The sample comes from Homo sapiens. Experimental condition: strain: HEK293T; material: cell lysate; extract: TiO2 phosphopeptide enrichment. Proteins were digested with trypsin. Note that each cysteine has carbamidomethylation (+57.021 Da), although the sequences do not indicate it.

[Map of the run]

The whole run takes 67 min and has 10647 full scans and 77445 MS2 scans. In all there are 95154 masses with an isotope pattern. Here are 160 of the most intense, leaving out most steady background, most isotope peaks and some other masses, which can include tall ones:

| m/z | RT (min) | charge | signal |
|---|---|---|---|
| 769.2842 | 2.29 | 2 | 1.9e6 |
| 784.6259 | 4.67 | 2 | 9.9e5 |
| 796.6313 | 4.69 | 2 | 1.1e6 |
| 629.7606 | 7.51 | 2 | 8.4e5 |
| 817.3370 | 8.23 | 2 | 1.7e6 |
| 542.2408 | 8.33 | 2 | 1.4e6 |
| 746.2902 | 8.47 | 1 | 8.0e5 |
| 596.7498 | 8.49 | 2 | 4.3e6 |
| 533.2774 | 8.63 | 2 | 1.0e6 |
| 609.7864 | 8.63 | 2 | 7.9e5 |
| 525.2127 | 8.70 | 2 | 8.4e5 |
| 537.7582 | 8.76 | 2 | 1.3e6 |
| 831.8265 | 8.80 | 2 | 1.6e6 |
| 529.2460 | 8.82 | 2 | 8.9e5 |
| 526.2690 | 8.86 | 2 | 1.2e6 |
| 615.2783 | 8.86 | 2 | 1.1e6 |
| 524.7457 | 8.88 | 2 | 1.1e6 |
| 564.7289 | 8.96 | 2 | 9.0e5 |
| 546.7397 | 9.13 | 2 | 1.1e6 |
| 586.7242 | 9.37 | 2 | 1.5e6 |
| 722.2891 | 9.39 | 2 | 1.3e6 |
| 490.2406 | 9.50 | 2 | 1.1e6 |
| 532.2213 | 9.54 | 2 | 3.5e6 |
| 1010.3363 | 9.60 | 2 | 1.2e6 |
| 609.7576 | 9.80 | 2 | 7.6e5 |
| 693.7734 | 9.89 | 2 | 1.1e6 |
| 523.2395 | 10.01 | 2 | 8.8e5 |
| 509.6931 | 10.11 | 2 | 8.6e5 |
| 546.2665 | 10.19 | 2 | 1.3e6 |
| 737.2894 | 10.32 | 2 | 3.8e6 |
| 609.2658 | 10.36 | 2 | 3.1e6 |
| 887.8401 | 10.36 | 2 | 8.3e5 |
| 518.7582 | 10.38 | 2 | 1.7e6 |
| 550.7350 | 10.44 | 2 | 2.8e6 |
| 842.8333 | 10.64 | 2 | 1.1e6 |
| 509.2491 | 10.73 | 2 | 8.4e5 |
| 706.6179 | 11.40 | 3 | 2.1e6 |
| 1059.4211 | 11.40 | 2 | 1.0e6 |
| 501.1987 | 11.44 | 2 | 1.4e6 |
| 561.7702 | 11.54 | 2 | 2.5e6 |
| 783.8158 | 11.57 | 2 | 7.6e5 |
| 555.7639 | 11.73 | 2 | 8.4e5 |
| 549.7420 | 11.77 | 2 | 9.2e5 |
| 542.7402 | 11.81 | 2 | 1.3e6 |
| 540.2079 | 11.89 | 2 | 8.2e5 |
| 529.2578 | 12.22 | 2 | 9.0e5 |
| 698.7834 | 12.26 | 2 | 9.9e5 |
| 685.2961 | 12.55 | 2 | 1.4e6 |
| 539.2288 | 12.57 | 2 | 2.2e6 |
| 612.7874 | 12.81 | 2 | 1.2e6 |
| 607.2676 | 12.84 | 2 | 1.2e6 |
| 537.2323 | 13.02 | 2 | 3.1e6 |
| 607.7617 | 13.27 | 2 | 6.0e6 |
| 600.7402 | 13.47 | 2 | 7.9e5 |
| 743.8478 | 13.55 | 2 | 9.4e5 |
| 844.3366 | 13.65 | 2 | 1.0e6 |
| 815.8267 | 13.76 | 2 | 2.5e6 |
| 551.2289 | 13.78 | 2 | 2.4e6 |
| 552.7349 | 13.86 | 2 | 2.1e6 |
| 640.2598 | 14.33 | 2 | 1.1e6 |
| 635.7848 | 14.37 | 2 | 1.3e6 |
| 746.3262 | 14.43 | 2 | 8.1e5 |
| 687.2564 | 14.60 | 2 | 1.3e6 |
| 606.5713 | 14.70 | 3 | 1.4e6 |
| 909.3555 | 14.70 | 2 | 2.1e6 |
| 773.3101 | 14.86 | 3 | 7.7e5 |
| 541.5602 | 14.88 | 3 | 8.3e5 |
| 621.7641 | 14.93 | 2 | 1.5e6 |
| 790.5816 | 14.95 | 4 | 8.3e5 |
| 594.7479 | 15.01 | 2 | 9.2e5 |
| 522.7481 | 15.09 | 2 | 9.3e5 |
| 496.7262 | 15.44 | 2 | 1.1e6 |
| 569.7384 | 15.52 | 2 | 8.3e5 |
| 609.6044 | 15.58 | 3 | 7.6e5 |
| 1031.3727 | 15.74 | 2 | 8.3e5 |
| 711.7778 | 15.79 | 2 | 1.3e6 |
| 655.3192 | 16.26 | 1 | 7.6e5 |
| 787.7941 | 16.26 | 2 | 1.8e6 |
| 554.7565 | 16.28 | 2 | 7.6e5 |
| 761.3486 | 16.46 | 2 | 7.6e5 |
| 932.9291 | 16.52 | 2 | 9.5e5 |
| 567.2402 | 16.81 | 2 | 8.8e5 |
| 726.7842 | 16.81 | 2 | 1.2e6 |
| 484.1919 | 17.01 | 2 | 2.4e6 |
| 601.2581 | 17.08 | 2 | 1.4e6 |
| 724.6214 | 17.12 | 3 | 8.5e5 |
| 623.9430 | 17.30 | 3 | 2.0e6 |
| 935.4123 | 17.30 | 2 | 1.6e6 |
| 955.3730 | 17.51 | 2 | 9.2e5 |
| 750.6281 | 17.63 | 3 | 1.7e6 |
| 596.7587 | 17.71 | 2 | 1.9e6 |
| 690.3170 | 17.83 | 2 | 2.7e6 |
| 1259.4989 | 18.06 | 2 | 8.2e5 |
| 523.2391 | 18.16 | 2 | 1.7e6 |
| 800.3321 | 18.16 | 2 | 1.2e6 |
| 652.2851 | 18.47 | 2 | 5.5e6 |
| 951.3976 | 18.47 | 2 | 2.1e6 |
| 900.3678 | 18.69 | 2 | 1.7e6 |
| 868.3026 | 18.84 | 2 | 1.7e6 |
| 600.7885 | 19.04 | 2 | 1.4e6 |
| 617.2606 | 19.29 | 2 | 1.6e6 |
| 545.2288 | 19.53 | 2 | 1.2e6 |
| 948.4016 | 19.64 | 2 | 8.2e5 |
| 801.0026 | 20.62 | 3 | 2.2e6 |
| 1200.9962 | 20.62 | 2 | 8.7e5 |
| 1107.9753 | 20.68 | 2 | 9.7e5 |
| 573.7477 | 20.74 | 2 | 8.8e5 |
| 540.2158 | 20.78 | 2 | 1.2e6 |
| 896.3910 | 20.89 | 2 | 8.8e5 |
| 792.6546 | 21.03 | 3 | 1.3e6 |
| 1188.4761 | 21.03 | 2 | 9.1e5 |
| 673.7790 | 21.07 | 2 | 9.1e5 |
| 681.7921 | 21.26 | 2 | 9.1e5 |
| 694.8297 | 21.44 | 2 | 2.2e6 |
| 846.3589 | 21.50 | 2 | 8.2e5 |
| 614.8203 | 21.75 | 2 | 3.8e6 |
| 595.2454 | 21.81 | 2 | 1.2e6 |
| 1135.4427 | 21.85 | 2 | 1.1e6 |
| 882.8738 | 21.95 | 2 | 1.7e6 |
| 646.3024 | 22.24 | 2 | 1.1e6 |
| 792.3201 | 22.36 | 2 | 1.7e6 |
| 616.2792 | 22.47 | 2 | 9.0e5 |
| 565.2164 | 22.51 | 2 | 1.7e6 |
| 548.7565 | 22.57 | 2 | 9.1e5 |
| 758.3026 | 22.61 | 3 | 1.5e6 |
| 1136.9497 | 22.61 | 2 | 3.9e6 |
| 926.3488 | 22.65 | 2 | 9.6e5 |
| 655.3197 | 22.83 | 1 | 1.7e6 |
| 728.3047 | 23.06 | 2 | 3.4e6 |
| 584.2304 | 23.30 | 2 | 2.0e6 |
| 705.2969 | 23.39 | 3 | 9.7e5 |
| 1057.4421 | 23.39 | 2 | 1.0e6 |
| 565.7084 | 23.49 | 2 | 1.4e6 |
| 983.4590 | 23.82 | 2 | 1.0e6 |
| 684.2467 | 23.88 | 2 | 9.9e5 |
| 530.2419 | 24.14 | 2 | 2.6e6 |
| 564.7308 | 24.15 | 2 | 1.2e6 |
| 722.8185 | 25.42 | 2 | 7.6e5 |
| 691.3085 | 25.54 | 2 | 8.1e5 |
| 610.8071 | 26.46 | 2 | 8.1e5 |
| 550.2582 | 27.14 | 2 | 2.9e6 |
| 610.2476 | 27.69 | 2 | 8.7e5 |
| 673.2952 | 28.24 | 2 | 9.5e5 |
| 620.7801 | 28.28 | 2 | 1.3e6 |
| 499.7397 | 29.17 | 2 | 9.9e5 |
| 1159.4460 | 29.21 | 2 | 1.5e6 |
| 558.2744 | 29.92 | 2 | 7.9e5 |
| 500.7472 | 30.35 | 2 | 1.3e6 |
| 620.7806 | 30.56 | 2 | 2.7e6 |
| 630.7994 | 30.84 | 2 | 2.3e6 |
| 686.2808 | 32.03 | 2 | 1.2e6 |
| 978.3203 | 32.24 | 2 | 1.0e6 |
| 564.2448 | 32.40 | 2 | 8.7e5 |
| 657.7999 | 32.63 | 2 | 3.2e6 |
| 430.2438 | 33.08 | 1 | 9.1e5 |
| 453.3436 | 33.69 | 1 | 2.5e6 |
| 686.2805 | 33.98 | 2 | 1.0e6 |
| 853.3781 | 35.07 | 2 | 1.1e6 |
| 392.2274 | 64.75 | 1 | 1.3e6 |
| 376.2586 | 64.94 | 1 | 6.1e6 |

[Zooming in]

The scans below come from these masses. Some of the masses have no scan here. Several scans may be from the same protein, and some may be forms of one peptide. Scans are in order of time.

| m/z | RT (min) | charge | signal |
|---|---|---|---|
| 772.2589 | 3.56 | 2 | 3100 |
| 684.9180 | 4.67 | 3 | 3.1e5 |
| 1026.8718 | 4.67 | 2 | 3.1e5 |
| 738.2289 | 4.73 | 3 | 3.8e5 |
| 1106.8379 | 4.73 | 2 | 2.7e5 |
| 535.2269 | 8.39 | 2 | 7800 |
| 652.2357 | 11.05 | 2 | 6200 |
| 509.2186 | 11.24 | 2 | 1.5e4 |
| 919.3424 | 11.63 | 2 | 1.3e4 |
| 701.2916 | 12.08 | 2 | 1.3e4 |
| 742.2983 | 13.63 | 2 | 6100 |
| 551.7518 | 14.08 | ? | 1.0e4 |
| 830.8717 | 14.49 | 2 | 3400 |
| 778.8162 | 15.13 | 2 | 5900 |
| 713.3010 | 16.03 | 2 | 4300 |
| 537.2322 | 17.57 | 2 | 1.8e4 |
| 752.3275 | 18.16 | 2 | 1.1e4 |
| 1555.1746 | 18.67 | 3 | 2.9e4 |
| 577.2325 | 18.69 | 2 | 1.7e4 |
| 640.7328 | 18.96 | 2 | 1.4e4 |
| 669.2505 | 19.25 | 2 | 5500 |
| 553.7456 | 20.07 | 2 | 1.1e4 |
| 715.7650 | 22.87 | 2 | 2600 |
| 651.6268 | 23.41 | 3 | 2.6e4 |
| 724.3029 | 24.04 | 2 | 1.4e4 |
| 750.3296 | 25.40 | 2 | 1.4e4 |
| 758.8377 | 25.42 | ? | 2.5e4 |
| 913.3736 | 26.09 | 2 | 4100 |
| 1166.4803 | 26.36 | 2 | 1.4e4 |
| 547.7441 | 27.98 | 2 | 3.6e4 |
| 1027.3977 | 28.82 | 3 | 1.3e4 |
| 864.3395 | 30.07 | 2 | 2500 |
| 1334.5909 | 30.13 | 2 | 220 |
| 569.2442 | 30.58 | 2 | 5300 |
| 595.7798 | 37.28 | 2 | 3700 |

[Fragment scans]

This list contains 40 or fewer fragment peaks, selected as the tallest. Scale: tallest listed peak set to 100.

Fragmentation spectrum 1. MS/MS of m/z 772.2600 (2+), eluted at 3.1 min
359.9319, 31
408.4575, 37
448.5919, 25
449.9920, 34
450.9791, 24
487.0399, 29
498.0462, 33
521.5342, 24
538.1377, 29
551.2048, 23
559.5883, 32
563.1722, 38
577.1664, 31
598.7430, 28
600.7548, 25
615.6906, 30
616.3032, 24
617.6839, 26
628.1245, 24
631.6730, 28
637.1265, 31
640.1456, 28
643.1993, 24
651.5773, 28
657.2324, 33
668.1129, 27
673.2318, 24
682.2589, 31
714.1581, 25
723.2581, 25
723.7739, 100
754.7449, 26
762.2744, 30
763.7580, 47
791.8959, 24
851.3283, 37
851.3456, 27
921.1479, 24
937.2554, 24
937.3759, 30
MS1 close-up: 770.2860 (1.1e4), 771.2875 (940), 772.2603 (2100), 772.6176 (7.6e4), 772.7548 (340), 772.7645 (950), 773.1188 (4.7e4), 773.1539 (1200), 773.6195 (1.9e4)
Fragment assignments:
851.33	y7
657.23	y11(2+)
937.26	b8
577.17	b10(2+) +SE
723.26	precursor-98(2+)
763.76	precursor-17(2+)
Candidate: DDSHS[Phospho]AEDSEDEK
How sure: low, 50%
Alternative assignments: DDS[Phospho]HSAEDSEDEK [very low, 35%]
Protein: Nuclear ubiquitous casein and cyclin-dependent kinase substrate 1 (NUCKS1, Q9H1E3)

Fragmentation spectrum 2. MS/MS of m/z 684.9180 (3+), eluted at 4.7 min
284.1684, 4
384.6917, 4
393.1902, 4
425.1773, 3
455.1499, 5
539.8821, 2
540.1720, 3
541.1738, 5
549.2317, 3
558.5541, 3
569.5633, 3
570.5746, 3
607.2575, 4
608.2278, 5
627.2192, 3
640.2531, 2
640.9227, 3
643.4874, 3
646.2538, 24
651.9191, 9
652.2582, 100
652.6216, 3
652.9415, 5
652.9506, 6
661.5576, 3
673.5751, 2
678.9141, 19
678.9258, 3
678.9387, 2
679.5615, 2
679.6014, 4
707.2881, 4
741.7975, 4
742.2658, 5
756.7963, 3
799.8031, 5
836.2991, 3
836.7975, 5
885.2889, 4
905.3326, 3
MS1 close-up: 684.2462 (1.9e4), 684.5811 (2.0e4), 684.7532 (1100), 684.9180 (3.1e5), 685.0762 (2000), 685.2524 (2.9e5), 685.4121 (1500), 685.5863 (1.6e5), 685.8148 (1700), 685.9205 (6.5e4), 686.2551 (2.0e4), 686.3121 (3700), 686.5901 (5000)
Fragment assignments:
284.17	y2 +HK
393.19	y6(2+)
799.80	y13(2+)
608.23	y15(3+) +SH
455.15	b4
742.27	b7 +SAE
885.29	b15(2+)
607.26	y10-98(2+)
707.29	y12-98(2+)
836.30	b15-98(2+)
652.26	precursor-98(3+)
678.91	precursor-18(3+)
425.18	int. HSAE
836.80	b15-98(2+) isotope
Candidate: DDSHSAEDS[Phospho]EDEKEDHK
How sure: fairly high, 90%
Protein: Nuclear ubiquitous casein and cyclin-dependent kinase substrate 1 (NUCKS1, Q9H1E3)

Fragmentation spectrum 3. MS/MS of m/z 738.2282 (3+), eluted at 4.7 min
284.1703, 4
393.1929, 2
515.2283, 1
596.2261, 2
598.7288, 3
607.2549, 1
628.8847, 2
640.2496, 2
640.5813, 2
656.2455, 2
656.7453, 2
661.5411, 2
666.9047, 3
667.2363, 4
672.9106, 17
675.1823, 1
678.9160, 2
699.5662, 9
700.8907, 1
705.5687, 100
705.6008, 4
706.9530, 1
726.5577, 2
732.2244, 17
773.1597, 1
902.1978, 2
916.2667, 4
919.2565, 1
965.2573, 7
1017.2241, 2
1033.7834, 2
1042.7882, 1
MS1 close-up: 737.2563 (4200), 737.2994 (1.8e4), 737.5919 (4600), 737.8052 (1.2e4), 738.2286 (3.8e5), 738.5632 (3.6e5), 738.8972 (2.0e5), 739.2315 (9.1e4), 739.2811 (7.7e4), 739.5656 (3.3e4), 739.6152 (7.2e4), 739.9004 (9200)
Relative to scan 2, the neutral mass is about 159.93 Da heavier. The peaks in common include that scan's y2 and y6(2+). Moved by the same mass, divided by the ion's charge: scan 2's b7 to 902.20, b15(2+) to 965.26, y15(3+) to 661.54.
Fragment assignments:
284.17	y2 +HK
393.19	y6(2+)
515.23	y8(2+) +ED
598.73	y9(2+) +S[Phospho]
656.25	y10(2+) +D
661.54	y15(3+)
773.16	b6
902.20	b7 +E
1017.22	b8 +D
965.26	b15(2+)
1033.78	b16(2+) +H
607.25	y10-98(2+)
675.18	b6-98
919.26	b8-98
916.27	b15-98(2+)
705.57	precursor-98(3+)
732.22	precursor-18(3+)
656.75	y10(2+) isotope
Candidate: DDS[Phospho]HS[Phospho]AEDS[Phospho]EDEKEDHK
How sure: fairly high, 85%
Protein: Nuclear ubiquitous casein and cyclin-dependent kinase substrate 1 (NUCKS1, Q9H1E3)

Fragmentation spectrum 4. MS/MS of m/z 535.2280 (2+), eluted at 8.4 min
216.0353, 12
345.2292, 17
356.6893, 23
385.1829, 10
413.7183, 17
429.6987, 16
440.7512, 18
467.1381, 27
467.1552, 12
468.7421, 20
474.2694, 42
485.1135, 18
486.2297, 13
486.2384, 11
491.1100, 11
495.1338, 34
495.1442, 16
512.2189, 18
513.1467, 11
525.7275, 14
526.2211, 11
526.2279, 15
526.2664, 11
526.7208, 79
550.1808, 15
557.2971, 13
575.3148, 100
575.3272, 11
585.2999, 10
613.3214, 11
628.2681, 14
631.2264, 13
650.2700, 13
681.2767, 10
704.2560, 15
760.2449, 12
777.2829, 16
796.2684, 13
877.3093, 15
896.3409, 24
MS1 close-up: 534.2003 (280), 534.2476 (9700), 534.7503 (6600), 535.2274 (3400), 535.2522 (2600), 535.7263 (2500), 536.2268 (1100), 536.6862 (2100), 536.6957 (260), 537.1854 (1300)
Fragment assignments:
345.23	y3 +AVR
474.27	y4 +E
575.31	y5 +T
356.69	y6(2+) +H
413.72	y8(2+) +GG
495.13	b4
796.27	b7 +TEA
557.30	y5-18
877.31	b8-18
486.24	precursor-98(2+)
526.22	precursor-18(2+)
526.72	precursor-17(2+)
Candidate: Y[Phospho]GGHTEAVR
How sure: high, 99%
Protein: DET1 homolog (DET1, Q7L5Y6)

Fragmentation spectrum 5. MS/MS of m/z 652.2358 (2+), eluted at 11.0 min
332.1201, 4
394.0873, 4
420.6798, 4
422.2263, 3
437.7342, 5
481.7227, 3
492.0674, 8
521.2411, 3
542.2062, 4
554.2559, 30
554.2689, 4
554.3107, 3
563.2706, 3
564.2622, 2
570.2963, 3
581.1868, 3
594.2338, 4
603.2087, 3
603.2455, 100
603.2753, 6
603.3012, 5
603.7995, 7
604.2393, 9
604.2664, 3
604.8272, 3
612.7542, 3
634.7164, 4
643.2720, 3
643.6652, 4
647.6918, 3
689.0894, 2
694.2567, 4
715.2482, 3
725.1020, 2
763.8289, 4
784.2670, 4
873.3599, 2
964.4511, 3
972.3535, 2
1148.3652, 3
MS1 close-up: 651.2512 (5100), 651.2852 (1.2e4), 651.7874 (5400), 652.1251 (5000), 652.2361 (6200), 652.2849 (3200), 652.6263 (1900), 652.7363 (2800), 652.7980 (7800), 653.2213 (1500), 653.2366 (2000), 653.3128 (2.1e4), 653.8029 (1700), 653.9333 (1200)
Fragment assignments:
422.23	y4
715.25	b5
784.27	b6-98
972.35	b8-98
603.25	precursor-98(2+)
Candidate: RFS[Phospho]EDS[Phospho]STSK
How sure: fairly high, 85%
Protein: Protein NPAT (NPAT, Q14207)

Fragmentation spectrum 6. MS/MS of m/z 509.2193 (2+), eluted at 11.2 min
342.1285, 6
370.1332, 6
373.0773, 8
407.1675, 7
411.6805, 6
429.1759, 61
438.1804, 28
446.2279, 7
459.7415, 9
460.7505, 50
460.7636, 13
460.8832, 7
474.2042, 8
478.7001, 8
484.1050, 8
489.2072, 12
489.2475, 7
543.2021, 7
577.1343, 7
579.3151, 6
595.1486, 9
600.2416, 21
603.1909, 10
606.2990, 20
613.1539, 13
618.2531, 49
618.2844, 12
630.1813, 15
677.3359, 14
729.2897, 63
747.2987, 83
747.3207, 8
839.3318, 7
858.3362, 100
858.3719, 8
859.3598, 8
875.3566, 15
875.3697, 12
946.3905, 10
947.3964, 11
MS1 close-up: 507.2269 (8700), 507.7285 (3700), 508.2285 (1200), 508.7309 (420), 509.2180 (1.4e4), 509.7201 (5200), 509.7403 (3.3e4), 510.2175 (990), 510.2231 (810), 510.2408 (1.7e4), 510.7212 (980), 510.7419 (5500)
Fragment assignments:
489.21	y3 +Y[Phospho]VK
618.25	y4 +E
747.30	y5 +E
875.36	y6 +Q
438.18	y6(2+)
946.39	y7 +A
600.24	y4-18
729.29	y5-18
858.34	y6-17
429.18	y6-18(2+)
373.08	int. EY[Phospho]
630.18	int. QEEY[Phospho]
947.40	y7 isotope
Candidate: AAQEEY[Phospho]VK
How sure: high, 99%
Protein: Fructose-bisphosphate aldolase A (ALDOA, P04075)

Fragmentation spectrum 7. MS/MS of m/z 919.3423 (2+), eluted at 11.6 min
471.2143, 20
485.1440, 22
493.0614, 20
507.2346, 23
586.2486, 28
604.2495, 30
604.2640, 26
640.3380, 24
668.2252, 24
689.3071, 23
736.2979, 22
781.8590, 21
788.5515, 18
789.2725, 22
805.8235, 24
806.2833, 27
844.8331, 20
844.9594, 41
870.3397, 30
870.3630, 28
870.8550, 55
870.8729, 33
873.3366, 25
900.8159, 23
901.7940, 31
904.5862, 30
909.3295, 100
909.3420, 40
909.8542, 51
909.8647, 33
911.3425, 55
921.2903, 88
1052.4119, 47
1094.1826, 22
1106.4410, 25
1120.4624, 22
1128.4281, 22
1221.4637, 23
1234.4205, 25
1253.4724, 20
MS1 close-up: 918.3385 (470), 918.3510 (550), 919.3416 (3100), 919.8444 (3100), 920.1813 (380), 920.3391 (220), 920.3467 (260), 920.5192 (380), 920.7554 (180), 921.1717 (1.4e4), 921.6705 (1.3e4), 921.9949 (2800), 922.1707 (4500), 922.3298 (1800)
Fragment assignments:
1234.42	y10
604.26	b6
668.23	y5-18
689.31	y6-98
471.21	b5-18
586.25	b6-18
1221.46	b12-98
870.36	precursor-98(2+)
Candidate: KSDASDMNSDTS[Phospho]PSCR
How sure: very low, 35%
Alternative assignments: KSDASDMNSDTSPS[Phospho]CR [very low, 15%]; KSDASDMNSDT[Phospho]SPSCR [very low, 5%]
Protein: Proline and serine-rich protein 2 (PROSER2, Q86WR7), if the peptide is right

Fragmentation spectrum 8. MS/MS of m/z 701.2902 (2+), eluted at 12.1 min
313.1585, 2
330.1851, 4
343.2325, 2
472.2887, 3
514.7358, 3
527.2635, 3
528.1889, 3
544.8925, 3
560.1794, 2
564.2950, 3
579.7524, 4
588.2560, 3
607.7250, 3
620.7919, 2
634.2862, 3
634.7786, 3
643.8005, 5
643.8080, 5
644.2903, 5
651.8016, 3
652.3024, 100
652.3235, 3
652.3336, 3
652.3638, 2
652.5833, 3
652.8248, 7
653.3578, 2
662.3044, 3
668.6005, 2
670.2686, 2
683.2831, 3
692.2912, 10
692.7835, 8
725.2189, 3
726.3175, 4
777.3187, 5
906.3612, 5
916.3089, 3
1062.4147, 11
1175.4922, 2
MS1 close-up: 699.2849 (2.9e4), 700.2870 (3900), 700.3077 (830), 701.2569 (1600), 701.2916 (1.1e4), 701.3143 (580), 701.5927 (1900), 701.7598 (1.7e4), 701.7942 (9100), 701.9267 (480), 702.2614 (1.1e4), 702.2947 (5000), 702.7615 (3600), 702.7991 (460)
Fragment assignments:
777.32	y6
906.36	y7 +E
726.32	b6
1062.41	y9-98
1175.49	y10-98
588.26	y10-98(2+)
652.30	precursor-98(2+)
692.29	precursor-18(2+)
692.78	precursor-17(2+)
560.18	int. TY[Phospho]SQ
Candidate: KLSS[Phospho]ETY[Phospho]SQAK
How sure: low, 50%
Alternative assignments: KLS[Phospho]SETY[Phospho]SQAK [low, 40%]
Protein: RNA cytosine C(5)-methyltransferase NSUN2 (NSUN2, Q08J23)

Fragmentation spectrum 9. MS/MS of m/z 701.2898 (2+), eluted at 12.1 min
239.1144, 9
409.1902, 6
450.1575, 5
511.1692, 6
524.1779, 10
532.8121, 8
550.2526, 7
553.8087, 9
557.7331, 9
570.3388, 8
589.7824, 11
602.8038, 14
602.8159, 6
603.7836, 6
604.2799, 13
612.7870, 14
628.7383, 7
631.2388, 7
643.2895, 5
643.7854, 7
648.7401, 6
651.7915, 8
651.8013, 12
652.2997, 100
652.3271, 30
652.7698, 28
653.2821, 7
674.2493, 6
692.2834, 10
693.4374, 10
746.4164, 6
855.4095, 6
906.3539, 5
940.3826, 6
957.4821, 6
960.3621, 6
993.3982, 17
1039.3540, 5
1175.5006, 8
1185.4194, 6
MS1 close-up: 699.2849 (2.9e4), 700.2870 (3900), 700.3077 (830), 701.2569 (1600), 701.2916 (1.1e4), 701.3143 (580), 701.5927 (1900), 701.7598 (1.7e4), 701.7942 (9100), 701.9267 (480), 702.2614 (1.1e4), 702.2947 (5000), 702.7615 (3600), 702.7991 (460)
Fragment assignments:
906.35	y7
993.40	y8 +S
409.19	b3 +KLS[Phospho]
1175.50	y10-98
628.74	y10-17(2+)
1039.35	b8-17
652.30	precursor-98(2+)
692.28	precursor-18(2+)
Candidate: KLS[Phospho]SETY[Phospho]SQAK
How sure: medium, 75%
Alternative assignments: KLSS[Phospho]ETY[Phospho]SQAK [very low, 5%]
Protein: RNA cytosine C(5)-methyltransferase NSUN2 (NSUN2, Q08J23)

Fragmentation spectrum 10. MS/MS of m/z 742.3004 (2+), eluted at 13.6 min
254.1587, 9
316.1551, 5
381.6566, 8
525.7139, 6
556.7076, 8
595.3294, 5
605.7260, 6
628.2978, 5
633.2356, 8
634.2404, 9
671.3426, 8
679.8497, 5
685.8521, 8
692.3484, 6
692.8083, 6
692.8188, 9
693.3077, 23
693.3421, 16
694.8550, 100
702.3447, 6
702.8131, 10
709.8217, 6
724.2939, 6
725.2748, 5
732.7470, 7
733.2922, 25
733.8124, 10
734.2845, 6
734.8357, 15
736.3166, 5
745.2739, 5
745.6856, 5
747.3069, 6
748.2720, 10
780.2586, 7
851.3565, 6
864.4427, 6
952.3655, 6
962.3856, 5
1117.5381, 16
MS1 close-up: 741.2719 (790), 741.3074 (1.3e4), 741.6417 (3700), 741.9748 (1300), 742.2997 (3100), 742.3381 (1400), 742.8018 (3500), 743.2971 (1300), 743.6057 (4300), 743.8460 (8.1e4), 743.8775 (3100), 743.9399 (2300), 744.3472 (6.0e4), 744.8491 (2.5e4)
Fragment assignments:
633.24	y4
748.27	y5 +D
736.32	b6
851.36	b7 +D
693.31	precursor-98(2+)
733.29	precursor-18(2+)
Candidate: SSFREEDNTY[Phospho]R
How sure: low, 55%
Protein: AP-1 complex subunit gamma-1 (AP1G1, O43747), if the peptide is right

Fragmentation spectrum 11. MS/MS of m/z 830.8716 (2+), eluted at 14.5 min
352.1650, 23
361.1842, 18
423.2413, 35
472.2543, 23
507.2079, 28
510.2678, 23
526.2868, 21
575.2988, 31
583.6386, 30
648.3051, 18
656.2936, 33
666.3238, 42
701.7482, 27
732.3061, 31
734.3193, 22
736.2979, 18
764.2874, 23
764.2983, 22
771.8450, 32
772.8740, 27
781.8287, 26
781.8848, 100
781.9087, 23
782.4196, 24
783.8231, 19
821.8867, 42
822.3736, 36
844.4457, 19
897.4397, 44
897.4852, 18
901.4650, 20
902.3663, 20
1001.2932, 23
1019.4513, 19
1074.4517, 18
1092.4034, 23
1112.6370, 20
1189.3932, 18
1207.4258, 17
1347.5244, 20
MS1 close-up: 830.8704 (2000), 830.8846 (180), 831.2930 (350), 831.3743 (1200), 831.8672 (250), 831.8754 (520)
Fragment assignments:
361.18	y3 +GER
897.44	y9
423.24	b4
510.27	b5 +S
764.30	b7 +SS[Phospho]
1074.45	b11
666.32	b7-98
781.88	precursor-98(2+)
Candidate: VVSHSSS[Phospho]PVGGPEGER
How sure: medium, 75%
Alternative assignments: VVSHSS[Phospho]SPVGGPEGER [very low, 10%]
Protein: G protein-regulated inducer of neurite outgrowth 3 (GPRIN3, Q6ZVF9)

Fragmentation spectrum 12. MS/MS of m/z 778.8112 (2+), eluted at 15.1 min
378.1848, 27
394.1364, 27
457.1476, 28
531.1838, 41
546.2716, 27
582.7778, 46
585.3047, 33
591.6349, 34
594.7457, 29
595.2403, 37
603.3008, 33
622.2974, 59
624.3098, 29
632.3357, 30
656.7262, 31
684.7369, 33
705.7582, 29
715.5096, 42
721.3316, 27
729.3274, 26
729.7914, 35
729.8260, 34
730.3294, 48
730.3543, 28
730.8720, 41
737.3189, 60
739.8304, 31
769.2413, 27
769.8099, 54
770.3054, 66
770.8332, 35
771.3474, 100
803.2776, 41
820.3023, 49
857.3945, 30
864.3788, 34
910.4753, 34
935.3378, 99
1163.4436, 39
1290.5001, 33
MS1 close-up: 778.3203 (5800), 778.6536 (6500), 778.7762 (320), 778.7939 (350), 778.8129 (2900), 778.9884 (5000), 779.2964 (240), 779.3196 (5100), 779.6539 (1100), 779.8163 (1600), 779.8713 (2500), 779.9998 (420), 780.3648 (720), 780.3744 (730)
Fragment assignments:
820.30	y7
935.34	y8 +D
1290.50	y11 +QNI
622.30	b5
737.32	b6 +D
705.76	b12(2+)
803.28	y7-17
729.83	precursor-98(2+)
769.81	precursor-18(2+)
770.31	precursor-17(2+)
457.15	int. GGY[Phospho]V
730.33	precursor-98(2+) isotope
Candidate: HEQNIDCGGGY[Phospho]VK
How sure: fairly high, 90%
Protein: Calreticulin (CALR, P27797)

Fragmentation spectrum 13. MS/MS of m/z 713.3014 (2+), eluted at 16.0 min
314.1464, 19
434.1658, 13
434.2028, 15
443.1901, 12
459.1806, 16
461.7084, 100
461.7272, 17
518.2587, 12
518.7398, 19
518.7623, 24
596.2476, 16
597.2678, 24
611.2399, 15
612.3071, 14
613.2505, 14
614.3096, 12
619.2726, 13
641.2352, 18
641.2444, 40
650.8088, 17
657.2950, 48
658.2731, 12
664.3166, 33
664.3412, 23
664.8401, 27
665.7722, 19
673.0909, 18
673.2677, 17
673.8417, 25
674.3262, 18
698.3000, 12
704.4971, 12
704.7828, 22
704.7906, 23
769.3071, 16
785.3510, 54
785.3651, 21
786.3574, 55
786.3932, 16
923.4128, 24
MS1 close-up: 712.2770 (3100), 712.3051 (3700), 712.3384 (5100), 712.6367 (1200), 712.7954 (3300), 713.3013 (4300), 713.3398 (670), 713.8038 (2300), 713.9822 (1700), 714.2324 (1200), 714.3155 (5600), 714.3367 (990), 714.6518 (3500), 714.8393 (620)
Fragment assignments:
657.30	y5
785.35	y6 +Q
461.71	y7(2+) +H
641.24	b4
769.31	b5 +Q
613.25	a4
664.32	precursor-98(2+)
704.79	precursor-17(2+)
Candidate: Y[Phospho]FLHQSHEER
How sure: fairly high, 90%
Protein: Ferritin heavy chain (FTH1, P02794)

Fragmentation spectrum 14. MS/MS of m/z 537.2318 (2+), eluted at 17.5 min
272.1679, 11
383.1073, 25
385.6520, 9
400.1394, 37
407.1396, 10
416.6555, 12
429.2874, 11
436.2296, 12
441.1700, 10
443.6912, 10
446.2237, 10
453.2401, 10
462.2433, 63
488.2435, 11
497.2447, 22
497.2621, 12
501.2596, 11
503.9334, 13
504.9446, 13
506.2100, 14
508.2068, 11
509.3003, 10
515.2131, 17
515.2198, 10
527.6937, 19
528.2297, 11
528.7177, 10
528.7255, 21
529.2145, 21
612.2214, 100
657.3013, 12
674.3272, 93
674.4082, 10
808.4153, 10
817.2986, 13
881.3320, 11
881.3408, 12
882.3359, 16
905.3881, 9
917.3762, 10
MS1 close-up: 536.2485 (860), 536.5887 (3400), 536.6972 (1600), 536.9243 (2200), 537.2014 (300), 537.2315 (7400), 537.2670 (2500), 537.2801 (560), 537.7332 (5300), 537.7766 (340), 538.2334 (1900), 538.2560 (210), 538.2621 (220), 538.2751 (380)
Fragment assignments:
462.24	y3 +WTR
674.33	y5 +PD
400.14	b2 +Y[Phospho]R
612.22	b4 +PD
657.30	y5-17
383.11	b2-17
881.33	b6-18
441.17	b6-18(2+)
488.24	precursor-98(2+)
528.23	precursor-18(2+)
528.72	precursor-17(2+)
Candidate: Y[Phospho]RPDWTR
How sure: medium, 65%
Protein: DNA repair protein XRCC1 (XRCC1, P18887), if the peptide is right

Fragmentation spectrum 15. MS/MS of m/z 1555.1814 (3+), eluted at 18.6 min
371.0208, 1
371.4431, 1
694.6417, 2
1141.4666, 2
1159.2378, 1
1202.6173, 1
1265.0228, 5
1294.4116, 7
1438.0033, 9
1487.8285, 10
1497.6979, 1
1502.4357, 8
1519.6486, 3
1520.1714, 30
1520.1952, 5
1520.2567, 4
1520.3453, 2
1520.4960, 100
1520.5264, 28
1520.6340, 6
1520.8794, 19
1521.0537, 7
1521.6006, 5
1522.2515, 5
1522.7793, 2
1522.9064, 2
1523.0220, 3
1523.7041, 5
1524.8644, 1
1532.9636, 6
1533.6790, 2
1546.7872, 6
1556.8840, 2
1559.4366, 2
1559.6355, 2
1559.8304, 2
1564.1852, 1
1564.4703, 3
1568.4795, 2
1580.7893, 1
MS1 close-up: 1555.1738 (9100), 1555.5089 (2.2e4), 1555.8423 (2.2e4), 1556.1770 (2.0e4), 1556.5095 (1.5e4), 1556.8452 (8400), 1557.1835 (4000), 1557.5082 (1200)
Fragment assignments: -
Candidate: unknown

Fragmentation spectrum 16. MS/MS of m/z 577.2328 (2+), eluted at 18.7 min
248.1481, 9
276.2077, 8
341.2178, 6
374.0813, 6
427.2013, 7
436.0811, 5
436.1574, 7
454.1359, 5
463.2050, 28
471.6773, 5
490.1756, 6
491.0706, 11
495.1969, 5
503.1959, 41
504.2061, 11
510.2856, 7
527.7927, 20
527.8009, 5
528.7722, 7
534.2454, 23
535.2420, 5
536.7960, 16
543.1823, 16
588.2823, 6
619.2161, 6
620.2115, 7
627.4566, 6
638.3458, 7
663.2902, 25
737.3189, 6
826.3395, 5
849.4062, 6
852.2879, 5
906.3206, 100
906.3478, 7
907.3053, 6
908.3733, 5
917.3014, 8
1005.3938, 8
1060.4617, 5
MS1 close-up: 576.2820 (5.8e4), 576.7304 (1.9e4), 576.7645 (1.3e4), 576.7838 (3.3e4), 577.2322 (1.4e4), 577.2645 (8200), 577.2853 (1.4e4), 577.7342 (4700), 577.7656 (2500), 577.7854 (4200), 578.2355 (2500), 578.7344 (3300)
Fragment assignments: -
Candidate: unknown

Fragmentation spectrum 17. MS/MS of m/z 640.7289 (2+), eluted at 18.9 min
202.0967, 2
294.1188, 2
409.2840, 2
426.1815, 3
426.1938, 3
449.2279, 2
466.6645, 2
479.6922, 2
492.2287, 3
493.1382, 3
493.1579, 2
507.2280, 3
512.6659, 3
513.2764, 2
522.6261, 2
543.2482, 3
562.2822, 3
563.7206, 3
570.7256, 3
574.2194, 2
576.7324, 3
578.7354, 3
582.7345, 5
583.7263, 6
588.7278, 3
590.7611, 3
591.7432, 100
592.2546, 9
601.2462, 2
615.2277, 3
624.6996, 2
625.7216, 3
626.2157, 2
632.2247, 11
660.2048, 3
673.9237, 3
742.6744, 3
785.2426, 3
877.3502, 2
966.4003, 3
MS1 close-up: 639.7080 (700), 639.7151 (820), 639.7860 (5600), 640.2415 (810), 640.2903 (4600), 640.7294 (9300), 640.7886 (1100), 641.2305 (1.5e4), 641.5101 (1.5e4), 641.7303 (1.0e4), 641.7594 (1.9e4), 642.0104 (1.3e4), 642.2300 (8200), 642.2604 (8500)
Fragment assignments:
592.25	y4
966.40	y7 +MEN
591.74	precursor-98(2+)
632.22	precursor-17(2+)
Candidate: Y[Phospho]AMENHS[Phospho]LR
How sure: medium, 80%
Protein: Kinesin-like protein KIF15 (KIF15, Q9NS87), if the peptide is right

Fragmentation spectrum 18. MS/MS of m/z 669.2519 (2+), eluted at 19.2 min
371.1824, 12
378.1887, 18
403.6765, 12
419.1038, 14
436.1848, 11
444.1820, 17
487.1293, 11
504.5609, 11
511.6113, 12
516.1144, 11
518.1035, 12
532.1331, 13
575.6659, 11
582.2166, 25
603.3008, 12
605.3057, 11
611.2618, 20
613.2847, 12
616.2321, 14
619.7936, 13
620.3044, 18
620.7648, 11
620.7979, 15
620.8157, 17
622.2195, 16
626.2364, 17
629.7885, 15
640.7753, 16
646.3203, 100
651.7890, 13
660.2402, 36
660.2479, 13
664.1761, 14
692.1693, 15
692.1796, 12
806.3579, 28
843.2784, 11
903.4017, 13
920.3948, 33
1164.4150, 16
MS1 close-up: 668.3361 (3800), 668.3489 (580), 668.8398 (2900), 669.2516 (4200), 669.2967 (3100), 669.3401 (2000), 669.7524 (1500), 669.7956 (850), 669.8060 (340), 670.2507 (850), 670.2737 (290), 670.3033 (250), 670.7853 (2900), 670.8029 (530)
Fragment assignments:
436.18	y3 +CEK
646.32	y5 +PL
806.36	y6 +C
403.68	y6(2+)
920.39	y7 +N
582.22	y8(2+) +Y[Phospho]
692.18	b5
664.18	a5
660.24	precursor-18(2+)
Candidate: SSY[Phospho]NCPLCEK
How sure: medium, 65%
Alternative assignments: S[Phospho]SYNCPLCEK [very low, 15%]; SS[Phospho]YNCPLCEK [very low, 15%]
Protein: Ras-responsive element-binding protein 1 (RREB1, Q92766)

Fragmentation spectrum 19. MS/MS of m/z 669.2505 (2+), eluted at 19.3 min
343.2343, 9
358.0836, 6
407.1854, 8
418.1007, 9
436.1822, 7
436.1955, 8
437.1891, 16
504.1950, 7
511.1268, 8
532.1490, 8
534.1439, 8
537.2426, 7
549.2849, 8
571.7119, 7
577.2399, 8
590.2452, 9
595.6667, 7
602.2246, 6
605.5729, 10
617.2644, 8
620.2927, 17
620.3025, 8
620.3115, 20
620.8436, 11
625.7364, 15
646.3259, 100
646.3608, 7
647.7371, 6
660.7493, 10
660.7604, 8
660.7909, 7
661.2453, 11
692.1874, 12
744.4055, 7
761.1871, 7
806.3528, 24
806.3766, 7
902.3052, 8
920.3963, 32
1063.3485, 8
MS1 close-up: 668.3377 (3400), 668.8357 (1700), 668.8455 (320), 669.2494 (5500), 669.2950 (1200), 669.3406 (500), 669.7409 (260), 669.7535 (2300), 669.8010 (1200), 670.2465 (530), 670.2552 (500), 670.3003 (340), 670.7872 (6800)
Fragment assignments:
436.18	y3 +CEK
646.33	y5 +PL
806.35	y6 +C
920.40	y7 +N
625.74	y9(2+) +SY[Phospho]
418.10	b3 +SSY[Phospho]
532.15	b4 +N
692.19	b5 +C
902.31	b7 +PL
Candidate: SSY[Phospho]NCPLCEK
How sure: fairly high, 95%
Protein: Ras-responsive element-binding protein 1 (RREB1, Q92766)

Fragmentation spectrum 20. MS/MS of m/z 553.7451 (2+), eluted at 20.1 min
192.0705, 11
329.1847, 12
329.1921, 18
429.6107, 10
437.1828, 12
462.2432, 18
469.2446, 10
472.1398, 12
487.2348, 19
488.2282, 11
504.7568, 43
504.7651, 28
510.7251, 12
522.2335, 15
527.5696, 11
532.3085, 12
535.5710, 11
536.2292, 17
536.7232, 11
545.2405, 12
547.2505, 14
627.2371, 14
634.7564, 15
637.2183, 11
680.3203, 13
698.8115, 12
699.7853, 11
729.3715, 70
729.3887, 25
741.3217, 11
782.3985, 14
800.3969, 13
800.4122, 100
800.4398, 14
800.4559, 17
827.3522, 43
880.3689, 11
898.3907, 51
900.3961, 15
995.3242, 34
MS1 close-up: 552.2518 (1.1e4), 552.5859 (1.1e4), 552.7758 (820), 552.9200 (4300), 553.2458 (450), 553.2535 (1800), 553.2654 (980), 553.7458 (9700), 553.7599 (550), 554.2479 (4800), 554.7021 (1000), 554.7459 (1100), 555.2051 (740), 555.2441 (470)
Fragment assignments:
329.19	y3 +PGR
627.24	y5 +MS[Phospho]
827.35	y7 +SL
898.39	y8 +A
729.37	y7-98
800.41	y8-98
880.37	y8-18
469.24	y9-98(2+)
462.24	b5-18
680.32	b7-98
504.76	precursor-98(2+)
545.24	precursor-17(2+)
Candidate: AHASLMS[Phospho]PGR
How sure: fairly high, 95%
Protein: Protein NPAT (NPAT, Q14207)

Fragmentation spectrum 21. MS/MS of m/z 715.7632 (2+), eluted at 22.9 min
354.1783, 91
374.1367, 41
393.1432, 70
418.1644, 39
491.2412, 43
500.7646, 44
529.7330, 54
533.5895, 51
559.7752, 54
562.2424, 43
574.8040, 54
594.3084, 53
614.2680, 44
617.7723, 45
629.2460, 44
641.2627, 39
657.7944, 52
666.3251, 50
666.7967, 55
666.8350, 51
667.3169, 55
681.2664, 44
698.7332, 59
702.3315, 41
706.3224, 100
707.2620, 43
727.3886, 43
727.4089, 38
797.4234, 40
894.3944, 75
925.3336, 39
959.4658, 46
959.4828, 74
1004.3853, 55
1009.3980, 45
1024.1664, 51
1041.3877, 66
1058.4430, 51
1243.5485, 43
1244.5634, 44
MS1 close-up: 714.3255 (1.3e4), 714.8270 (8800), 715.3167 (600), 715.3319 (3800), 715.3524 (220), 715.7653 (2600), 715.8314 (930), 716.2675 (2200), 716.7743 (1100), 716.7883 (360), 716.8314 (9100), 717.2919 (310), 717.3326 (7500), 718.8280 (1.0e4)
Fragment assignments:
925.33	y6
374.14	b3-17
707.26	precursor-17(2+)
Candidate: QDFDY[Phospho]TNEYR
How sure: low, 45%
Alternative assignments: QDFDYTNEY[Phospho]R [very low, 15%]
Protein: MORC family CW-type zinc finger protein 3 (MORC3, Q14149), if the peptide is right

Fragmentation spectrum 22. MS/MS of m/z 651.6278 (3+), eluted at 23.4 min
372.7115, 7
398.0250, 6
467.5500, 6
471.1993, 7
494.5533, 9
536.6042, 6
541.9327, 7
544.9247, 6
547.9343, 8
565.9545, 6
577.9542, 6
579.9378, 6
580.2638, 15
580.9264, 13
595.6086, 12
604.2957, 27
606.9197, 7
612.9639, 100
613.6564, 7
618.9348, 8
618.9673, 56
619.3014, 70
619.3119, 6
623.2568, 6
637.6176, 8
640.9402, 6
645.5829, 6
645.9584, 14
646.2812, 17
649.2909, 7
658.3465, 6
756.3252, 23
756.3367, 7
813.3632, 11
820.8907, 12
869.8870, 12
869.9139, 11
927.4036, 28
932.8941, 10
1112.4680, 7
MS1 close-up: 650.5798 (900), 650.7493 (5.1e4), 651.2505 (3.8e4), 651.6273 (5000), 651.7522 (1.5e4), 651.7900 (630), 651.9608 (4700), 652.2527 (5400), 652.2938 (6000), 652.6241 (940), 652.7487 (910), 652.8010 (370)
Fragment assignments:
756.33	y11(2+)
869.89	y13(2+) +NL
580.26	y13(3+)
927.40	y14(2+) +D
820.89	y13-98(2+)
1112.47	b9-98
618.97	precursor-98(3+)
645.96	precursor-17(3+)
619.30	precursor-98(3+) isotope
Candidate: VDNLTY[Phospho]RTS[Phospho]PDSLRR
How sure: very low, 30%
Alternative assignments: VDNLTY[Phospho]RTSPDS[Phospho]LRR [very low, 25%]; VDNLTYRTS[Phospho]PDS[Phospho]LRR [very low, 10%]; VDNLTY[Phospho]RT[Phospho]SPDSLRR [very low, 5%]
Protein: Serine/arginine-rich splicing factor 8 (SRSF8, Q9BRL6), if the peptide is right

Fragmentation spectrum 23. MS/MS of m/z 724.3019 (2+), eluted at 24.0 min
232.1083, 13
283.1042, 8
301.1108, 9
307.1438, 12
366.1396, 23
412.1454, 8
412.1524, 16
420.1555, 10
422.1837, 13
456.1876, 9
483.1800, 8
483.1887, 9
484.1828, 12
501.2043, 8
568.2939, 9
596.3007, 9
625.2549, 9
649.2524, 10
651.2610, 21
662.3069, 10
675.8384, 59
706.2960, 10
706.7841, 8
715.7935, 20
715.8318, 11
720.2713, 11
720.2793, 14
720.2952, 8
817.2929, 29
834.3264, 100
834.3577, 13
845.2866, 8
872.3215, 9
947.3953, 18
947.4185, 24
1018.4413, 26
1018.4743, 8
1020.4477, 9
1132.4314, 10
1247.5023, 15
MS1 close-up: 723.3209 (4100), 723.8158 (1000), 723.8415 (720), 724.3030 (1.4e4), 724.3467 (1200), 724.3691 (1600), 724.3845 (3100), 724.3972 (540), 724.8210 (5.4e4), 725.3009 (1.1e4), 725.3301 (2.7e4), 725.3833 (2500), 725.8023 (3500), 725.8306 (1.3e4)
Fragment assignments:
307.14	y2 +CK
649.25	y4 +Y[Phospho]V
720.28	y5 +A
834.33	y6 +N
947.40	y7 +L
1018.44	y8 +A
1247.50	y10 +ND
817.29	y6-17
501.20	y8-17(2+)
651.26	y11-17(2+)
412.15	b4-18
483.18	b5-18
715.79	precursor-17(2+)
Candidate: EANDALNAY[Phospho]VCK
How sure: high, 99%
Protein: Integrator complex subunit 3 (INTS3, Q68E01)

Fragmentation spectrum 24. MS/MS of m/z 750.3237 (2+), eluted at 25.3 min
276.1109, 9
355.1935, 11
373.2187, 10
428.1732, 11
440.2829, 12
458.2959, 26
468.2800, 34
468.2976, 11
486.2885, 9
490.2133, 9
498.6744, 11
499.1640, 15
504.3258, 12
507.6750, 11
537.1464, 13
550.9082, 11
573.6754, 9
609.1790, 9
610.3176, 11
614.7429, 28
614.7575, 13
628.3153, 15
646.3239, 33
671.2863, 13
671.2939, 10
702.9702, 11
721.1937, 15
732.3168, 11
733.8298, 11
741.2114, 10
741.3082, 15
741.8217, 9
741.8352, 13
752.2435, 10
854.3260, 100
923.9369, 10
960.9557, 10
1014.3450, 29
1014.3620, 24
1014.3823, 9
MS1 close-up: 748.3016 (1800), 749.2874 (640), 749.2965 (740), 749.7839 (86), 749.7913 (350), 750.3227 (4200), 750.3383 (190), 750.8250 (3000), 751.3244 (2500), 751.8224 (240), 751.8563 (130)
Fragment assignments:
854.33	y6
1014.35	y7 +C
507.68	y7(2+)
614.74	y9(2+) +TL
671.29	y10(2+) +L
486.29	b5
646.32	b6 +C
498.67	y7-18(2+)
499.16	y7-17(2+)
355.19	b4-18
468.28	b5-18
628.32	b6-18
458.30	a5
741.31	precursor-18(2+)
741.82	precursor-17(2+)
Candidate: GTLTLCPY[Phospho]HSDR
How sure: fairly high, 90%
Protein: 26S proteasome non-ATPase regulatory subunit 2 (PSMD2, Q13200)

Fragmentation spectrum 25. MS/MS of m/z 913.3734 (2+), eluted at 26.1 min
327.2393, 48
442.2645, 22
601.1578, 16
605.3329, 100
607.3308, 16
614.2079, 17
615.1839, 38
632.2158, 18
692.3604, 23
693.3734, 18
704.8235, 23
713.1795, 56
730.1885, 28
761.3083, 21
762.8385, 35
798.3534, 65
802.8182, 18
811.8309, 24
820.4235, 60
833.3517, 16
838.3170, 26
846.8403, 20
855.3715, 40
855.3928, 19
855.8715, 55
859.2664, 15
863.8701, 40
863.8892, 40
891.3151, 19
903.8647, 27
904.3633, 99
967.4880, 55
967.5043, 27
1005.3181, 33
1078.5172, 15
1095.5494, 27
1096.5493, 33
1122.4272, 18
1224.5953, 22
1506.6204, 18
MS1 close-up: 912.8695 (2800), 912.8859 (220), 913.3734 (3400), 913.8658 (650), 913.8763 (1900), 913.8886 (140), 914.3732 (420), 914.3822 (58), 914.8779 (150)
Fragment assignments:
327.24	b3 +KVV
442.26	b4 +D
605.33	b5 +Y
692.36	b6 +S
820.42	b7 +Q
967.49	b8 +F
1095.55	b9 +Q
1224.60	b10 +E
1506.62	b12 +S[Phospho]D
846.84	b14(2+) +DA
713.18	y6-18
1078.52	b9-17
704.82	b12-98(2+)
802.82	b13-17(2+)
838.32	b14-17(2+)
904.36	precursor-18(2+)
1096.55	b9 isotope
Candidate: KVVDYSQFQES[Phospho]DDAD
How sure: fairly high, 90%
Protein: Nuclear ubiquitous casein and cyclin-dependent kinase substrate 1 (NUCKS1, Q9H1E3)

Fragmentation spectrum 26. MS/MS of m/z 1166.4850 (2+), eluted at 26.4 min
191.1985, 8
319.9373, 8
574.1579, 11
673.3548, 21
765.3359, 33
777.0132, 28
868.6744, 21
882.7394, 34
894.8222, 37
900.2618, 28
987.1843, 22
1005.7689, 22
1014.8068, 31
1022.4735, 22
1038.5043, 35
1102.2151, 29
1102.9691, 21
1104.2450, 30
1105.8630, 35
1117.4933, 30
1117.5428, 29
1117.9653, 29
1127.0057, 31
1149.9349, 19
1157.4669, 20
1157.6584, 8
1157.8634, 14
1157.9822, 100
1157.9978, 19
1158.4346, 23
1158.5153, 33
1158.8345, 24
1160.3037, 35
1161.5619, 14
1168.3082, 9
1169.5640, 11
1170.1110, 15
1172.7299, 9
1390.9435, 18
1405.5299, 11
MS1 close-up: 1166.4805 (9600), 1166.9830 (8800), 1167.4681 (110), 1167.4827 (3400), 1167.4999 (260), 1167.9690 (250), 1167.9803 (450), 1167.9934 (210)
Fragment assignments: -
Candidate: unknown

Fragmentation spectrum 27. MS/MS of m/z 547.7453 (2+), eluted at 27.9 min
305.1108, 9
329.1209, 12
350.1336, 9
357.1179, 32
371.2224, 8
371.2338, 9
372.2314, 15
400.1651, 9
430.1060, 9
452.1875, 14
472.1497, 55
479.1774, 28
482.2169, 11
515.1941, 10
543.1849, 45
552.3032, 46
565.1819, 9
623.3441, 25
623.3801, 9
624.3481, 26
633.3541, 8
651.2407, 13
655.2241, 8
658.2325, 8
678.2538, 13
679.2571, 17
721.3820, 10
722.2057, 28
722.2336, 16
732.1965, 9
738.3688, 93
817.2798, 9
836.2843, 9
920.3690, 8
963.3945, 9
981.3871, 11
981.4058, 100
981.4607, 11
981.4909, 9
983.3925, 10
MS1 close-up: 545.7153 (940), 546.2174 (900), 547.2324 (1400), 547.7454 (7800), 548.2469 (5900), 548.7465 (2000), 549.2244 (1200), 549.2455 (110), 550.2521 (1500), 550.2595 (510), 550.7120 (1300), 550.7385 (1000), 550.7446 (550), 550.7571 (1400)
Fragment assignments:
552.30	y4
623.34	y5 +A
738.37	y6 +D
981.41	y7 +Y[Phospho]
357.12	b2 +LY[Phospho]
472.15	b3 +D
543.18	b4 +A
371.23	y3-18
963.39	y7-18
817.28	b6-18
329.12	a2
515.19	a4
350.13	int. DAY
479.18	int. DAYE
Candidate: LY[Phospho]DAYELK
How sure: high, 99%
Protein: Annexin A5 (ANXA5, P08758)

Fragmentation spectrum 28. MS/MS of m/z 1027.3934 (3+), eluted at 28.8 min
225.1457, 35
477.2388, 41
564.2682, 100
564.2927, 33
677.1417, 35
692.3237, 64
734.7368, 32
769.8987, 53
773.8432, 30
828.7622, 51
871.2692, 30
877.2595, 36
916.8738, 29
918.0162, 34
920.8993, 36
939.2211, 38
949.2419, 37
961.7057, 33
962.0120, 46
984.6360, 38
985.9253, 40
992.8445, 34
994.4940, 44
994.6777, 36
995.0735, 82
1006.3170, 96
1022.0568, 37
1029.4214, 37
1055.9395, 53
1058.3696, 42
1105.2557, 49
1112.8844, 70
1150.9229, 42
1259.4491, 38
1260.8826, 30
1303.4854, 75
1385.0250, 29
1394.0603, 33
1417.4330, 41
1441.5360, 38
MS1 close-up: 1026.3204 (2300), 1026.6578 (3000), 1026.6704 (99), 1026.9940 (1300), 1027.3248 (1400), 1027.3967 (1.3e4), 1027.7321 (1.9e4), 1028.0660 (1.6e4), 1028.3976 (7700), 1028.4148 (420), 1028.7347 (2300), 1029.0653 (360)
Fragment assignments:
992.84	y17(2+)
1441.54	y24(2+)
477.24	b4
564.27	b5 +S
692.32	b6 +Q
1112.88	y19-17(2+)
Candidate: VVDYSQFQESDDADEDY[Phospho]GRDS[Phospho]GPPTK
How sure: very low, 20%
Alternative assignments: VVDYSQFQESDDADEDY[Phospho]GRDSGPPT[Phospho]K [very low, 15%]; VVDYSQFQESDDADEDYGRDS[Phospho]GPPT[Phospho]K [very low, 5%]; VVDYSQFQES[Phospho]DDADEDY[Phospho]GRDSGPPTK [very low, 5%]
Protein: Nuclear ubiquitous casein and cyclin-dependent kinase substrate 1 (NUCKS1, Q9H1E3), if the peptide is right

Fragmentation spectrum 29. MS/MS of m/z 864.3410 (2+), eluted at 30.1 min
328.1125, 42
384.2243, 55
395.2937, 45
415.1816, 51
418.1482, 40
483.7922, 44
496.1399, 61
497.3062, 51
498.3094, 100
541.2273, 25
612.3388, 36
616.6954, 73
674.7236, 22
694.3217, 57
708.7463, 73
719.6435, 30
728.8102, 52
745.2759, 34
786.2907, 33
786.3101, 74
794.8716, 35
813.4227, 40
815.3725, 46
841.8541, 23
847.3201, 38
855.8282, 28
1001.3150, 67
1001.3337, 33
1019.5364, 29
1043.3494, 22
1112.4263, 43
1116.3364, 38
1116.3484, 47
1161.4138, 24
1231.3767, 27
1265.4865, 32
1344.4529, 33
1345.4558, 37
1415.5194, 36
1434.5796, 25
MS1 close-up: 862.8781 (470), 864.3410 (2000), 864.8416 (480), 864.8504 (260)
Fragment assignments:
418.15	y2 +Y[Phospho]R
1001.32	y6
1116.35	y7 +D
1231.38	y8 +D
1344.45	y9 +L
1415.52	y10 +A
786.29	y12(2+) +GV
384.22	b5
497.31	b6 +L
612.34	b7 +D
855.83	precursor-17(2+)
328.11	int. DDP
415.18	int. ALDD
1345.46	y9 isotope
Candidate: GVGVALDDPY[Phospho]ENY[Phospho]R
How sure: high, 99%
Protein: Calcium homeostasis endoplasmic reticulum protein (CHERP, Q8IWX8)

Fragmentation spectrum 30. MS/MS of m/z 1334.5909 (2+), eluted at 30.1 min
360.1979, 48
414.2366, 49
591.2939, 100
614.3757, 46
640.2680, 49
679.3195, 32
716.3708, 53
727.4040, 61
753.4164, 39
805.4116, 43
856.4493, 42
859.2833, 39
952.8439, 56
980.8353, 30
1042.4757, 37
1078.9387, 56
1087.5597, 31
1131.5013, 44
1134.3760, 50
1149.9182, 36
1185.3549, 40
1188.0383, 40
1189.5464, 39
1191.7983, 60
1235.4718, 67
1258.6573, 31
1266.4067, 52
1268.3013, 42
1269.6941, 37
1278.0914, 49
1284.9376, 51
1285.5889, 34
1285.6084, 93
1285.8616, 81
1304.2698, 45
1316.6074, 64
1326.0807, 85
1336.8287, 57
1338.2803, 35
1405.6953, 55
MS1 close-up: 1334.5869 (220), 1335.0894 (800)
Fragment assignments:
360.20	y3 +GQR
1078.94	y20(2+)
727.40	b7
856.45	b8 +E
1285.61	precursor-98(2+)
1326.08	precursor-17(2+)
Candidate: EGVILTNESAAS[Phospho]TGQPDNDVTEGQR
How sure: very low, 20%
Alternative assignments: EGVILTNESAASTGQPDNDVT[Phospho]EGQR [very low, 20%]; EGVILTNESAAST[Phospho]GQPDNDVTEGQR [very low, 10%]; EGVILTNES[Phospho]AASTGQPDNDVTEGQR [very low, 5%]
Protein: RNA cytosine C(5)-methyltransferase NSUN2 (NSUN2, Q08J23), if the peptide is right

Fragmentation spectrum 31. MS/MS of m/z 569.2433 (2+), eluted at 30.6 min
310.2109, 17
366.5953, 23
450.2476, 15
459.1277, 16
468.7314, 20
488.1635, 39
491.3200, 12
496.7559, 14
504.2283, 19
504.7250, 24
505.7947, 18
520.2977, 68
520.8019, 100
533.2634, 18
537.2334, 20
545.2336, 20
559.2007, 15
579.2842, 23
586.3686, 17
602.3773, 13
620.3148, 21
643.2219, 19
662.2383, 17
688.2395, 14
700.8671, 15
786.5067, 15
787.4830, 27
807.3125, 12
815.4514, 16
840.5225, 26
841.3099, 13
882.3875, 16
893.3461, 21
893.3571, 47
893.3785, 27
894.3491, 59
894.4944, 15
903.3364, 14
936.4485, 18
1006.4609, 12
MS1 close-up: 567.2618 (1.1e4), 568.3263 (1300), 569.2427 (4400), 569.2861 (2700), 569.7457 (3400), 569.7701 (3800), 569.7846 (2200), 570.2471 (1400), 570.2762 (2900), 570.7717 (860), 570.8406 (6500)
Fragment assignments:
450.25	y3 +FQR
579.28	y4 +E
893.36	y6 +Y[Phospho]A
488.16	b3 +MLY[Phospho]
559.20	b4 +A
688.24	b5 +E
Candidate: MLY[Phospho]AEFQR
How sure: high, 99%
Protein: Single-strand DNA endonuclease ASTE1 (ASTE1, Q2TB18)

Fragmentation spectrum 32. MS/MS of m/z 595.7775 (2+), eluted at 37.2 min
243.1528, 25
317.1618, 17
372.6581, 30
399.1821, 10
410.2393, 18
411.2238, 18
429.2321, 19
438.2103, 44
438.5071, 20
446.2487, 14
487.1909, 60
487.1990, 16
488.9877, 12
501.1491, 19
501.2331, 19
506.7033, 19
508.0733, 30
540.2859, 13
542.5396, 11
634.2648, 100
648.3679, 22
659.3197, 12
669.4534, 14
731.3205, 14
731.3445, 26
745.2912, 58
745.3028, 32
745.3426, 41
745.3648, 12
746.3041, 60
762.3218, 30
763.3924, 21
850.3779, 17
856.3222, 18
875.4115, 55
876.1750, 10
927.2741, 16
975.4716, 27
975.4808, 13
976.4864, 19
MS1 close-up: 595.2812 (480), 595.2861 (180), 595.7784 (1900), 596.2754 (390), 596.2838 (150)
Fragment assignments:
487.20	y3 +Y[Phospho]PK
634.26	y4 +F
762.32	y5 +Q
875.41	y6 +L
438.21	y6(2+)
429.23	b4
745.29	y5-17
411.22	b4-18
Candidate: ESVLQFY[Phospho]PK
How sure: high, 98%
Protein: SUMO-activating enzyme subunit 2 (UBA2, Q9UBT2)

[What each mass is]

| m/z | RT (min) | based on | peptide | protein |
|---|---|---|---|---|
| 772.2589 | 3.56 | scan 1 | DDSHS[Phospho]AEDSEDEK (site uncertain) | NUCKS1 |
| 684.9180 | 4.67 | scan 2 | DDSHSAEDS[Phospho]EDEKEDHK | NUCKS1 |
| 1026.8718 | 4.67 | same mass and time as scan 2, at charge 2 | DDSHSAEDS[Phospho]EDEKEDHK | NUCKS1 |
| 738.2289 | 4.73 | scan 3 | DDS[Phospho]HS[Phospho]AEDS[Phospho]EDEKEDHK | NUCKS1 |
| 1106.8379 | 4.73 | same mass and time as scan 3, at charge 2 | DDS[Phospho]HS[Phospho]AEDS[Phospho]EDEKEDHK | NUCKS1 |
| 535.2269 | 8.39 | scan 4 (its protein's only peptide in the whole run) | Y[Phospho]GGHTEAVR | DET1 (rests on one peptide) |
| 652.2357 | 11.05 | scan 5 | RFS[Phospho]EDS[Phospho]STSK | NPAT |
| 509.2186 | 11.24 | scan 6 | AAQEEY[Phospho]VK | ALDOA |
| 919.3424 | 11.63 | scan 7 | KSDASDMNSDTS[Phospho]PSCR (only a guess) | PROSER2, if the peptide is right |
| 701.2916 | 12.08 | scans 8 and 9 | KLS[Phospho]SETY[Phospho]SQAK (site uncertain) | NSUN2 |
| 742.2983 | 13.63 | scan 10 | SSFREEDNTY[Phospho]R (uncertain) | AP1G1, if the peptide is right |
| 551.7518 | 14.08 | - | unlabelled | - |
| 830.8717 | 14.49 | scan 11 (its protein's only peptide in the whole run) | VVSHSSS[Phospho]PVGGPEGER (site uncertain) | GPRIN3 (rests on one peptide) |
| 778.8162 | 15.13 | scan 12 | HEQNIDCGGGY[Phospho]VK | CALR |
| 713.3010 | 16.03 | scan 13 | Y[Phospho]FLHQSHEER | FTH1 |
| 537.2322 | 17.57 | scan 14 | Y[Phospho]RPDWTR (uncertain) | XRCC1, if the peptide is right |
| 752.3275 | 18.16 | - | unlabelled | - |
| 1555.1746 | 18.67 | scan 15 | unlabelled | - |
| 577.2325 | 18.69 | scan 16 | unlabelled | - |
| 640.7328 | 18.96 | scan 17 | Y[Phospho]AMENHS[Phospho]LR (uncertain) | KIF15, if the peptide is right |
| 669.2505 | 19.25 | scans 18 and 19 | SSY[Phospho]NCPLCEK | RREB1 |
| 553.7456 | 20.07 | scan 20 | AHASLMS[Phospho]PGR | NPAT |
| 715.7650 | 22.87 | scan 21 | QDFDY[Phospho]TNEYR (only a guess) | MORC3, if the peptide is right |
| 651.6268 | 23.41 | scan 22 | VDNLTY[Phospho]RTS[Phospho]PDSLRR (only a guess) | SRSF8, if the peptide is right |
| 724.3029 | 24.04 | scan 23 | EANDALNAY[Phospho]VCK | INTS3 |
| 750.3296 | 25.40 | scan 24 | GTLTLCPY[Phospho]HSDR | PSMD2 |
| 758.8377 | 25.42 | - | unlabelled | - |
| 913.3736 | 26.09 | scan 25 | KVVDYSQFQES[Phospho]DDAD | NUCKS1 |
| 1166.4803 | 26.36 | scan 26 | unlabelled | - |
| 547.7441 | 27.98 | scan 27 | LY[Phospho]DAYELK | ANXA5 |
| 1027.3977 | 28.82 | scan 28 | VVDYSQFQESDDADEDY[Phospho]GRDS[Phospho]GPPTK (only a guess) | NUCKS1, if the peptide is right |
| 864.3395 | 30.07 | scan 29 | GVGVALDDPY[Phospho]ENY[Phospho]R | CHERP |
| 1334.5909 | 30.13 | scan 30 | EGVILTNESAAS[Phospho]TGQPDNDVTEGQR (only a guess) | NSUN2, if the peptide is right |
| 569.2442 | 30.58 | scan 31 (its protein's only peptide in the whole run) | MLY[Phospho]AEFQR | ASTE1 (rests on one peptide) |
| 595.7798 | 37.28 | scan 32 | ESVLQFY[Phospho]PK | UBA2 |

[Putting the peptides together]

- Scans 1, 2, 3 and 25: 3 peptides of Nuclear ubiquitous casein and cyclin-dependent kinase substrate 1 (NUCKS1, Q9H1E3). These scans cover residues 9-23 and 71-87 of its 243 residues. Scan 28 may belong here too.
- Scans 5 and 20: 2 peptides of Protein NPAT (NPAT, Q14207). These scans cover residues 201-210 and 1294-1303 of its 1427 residues.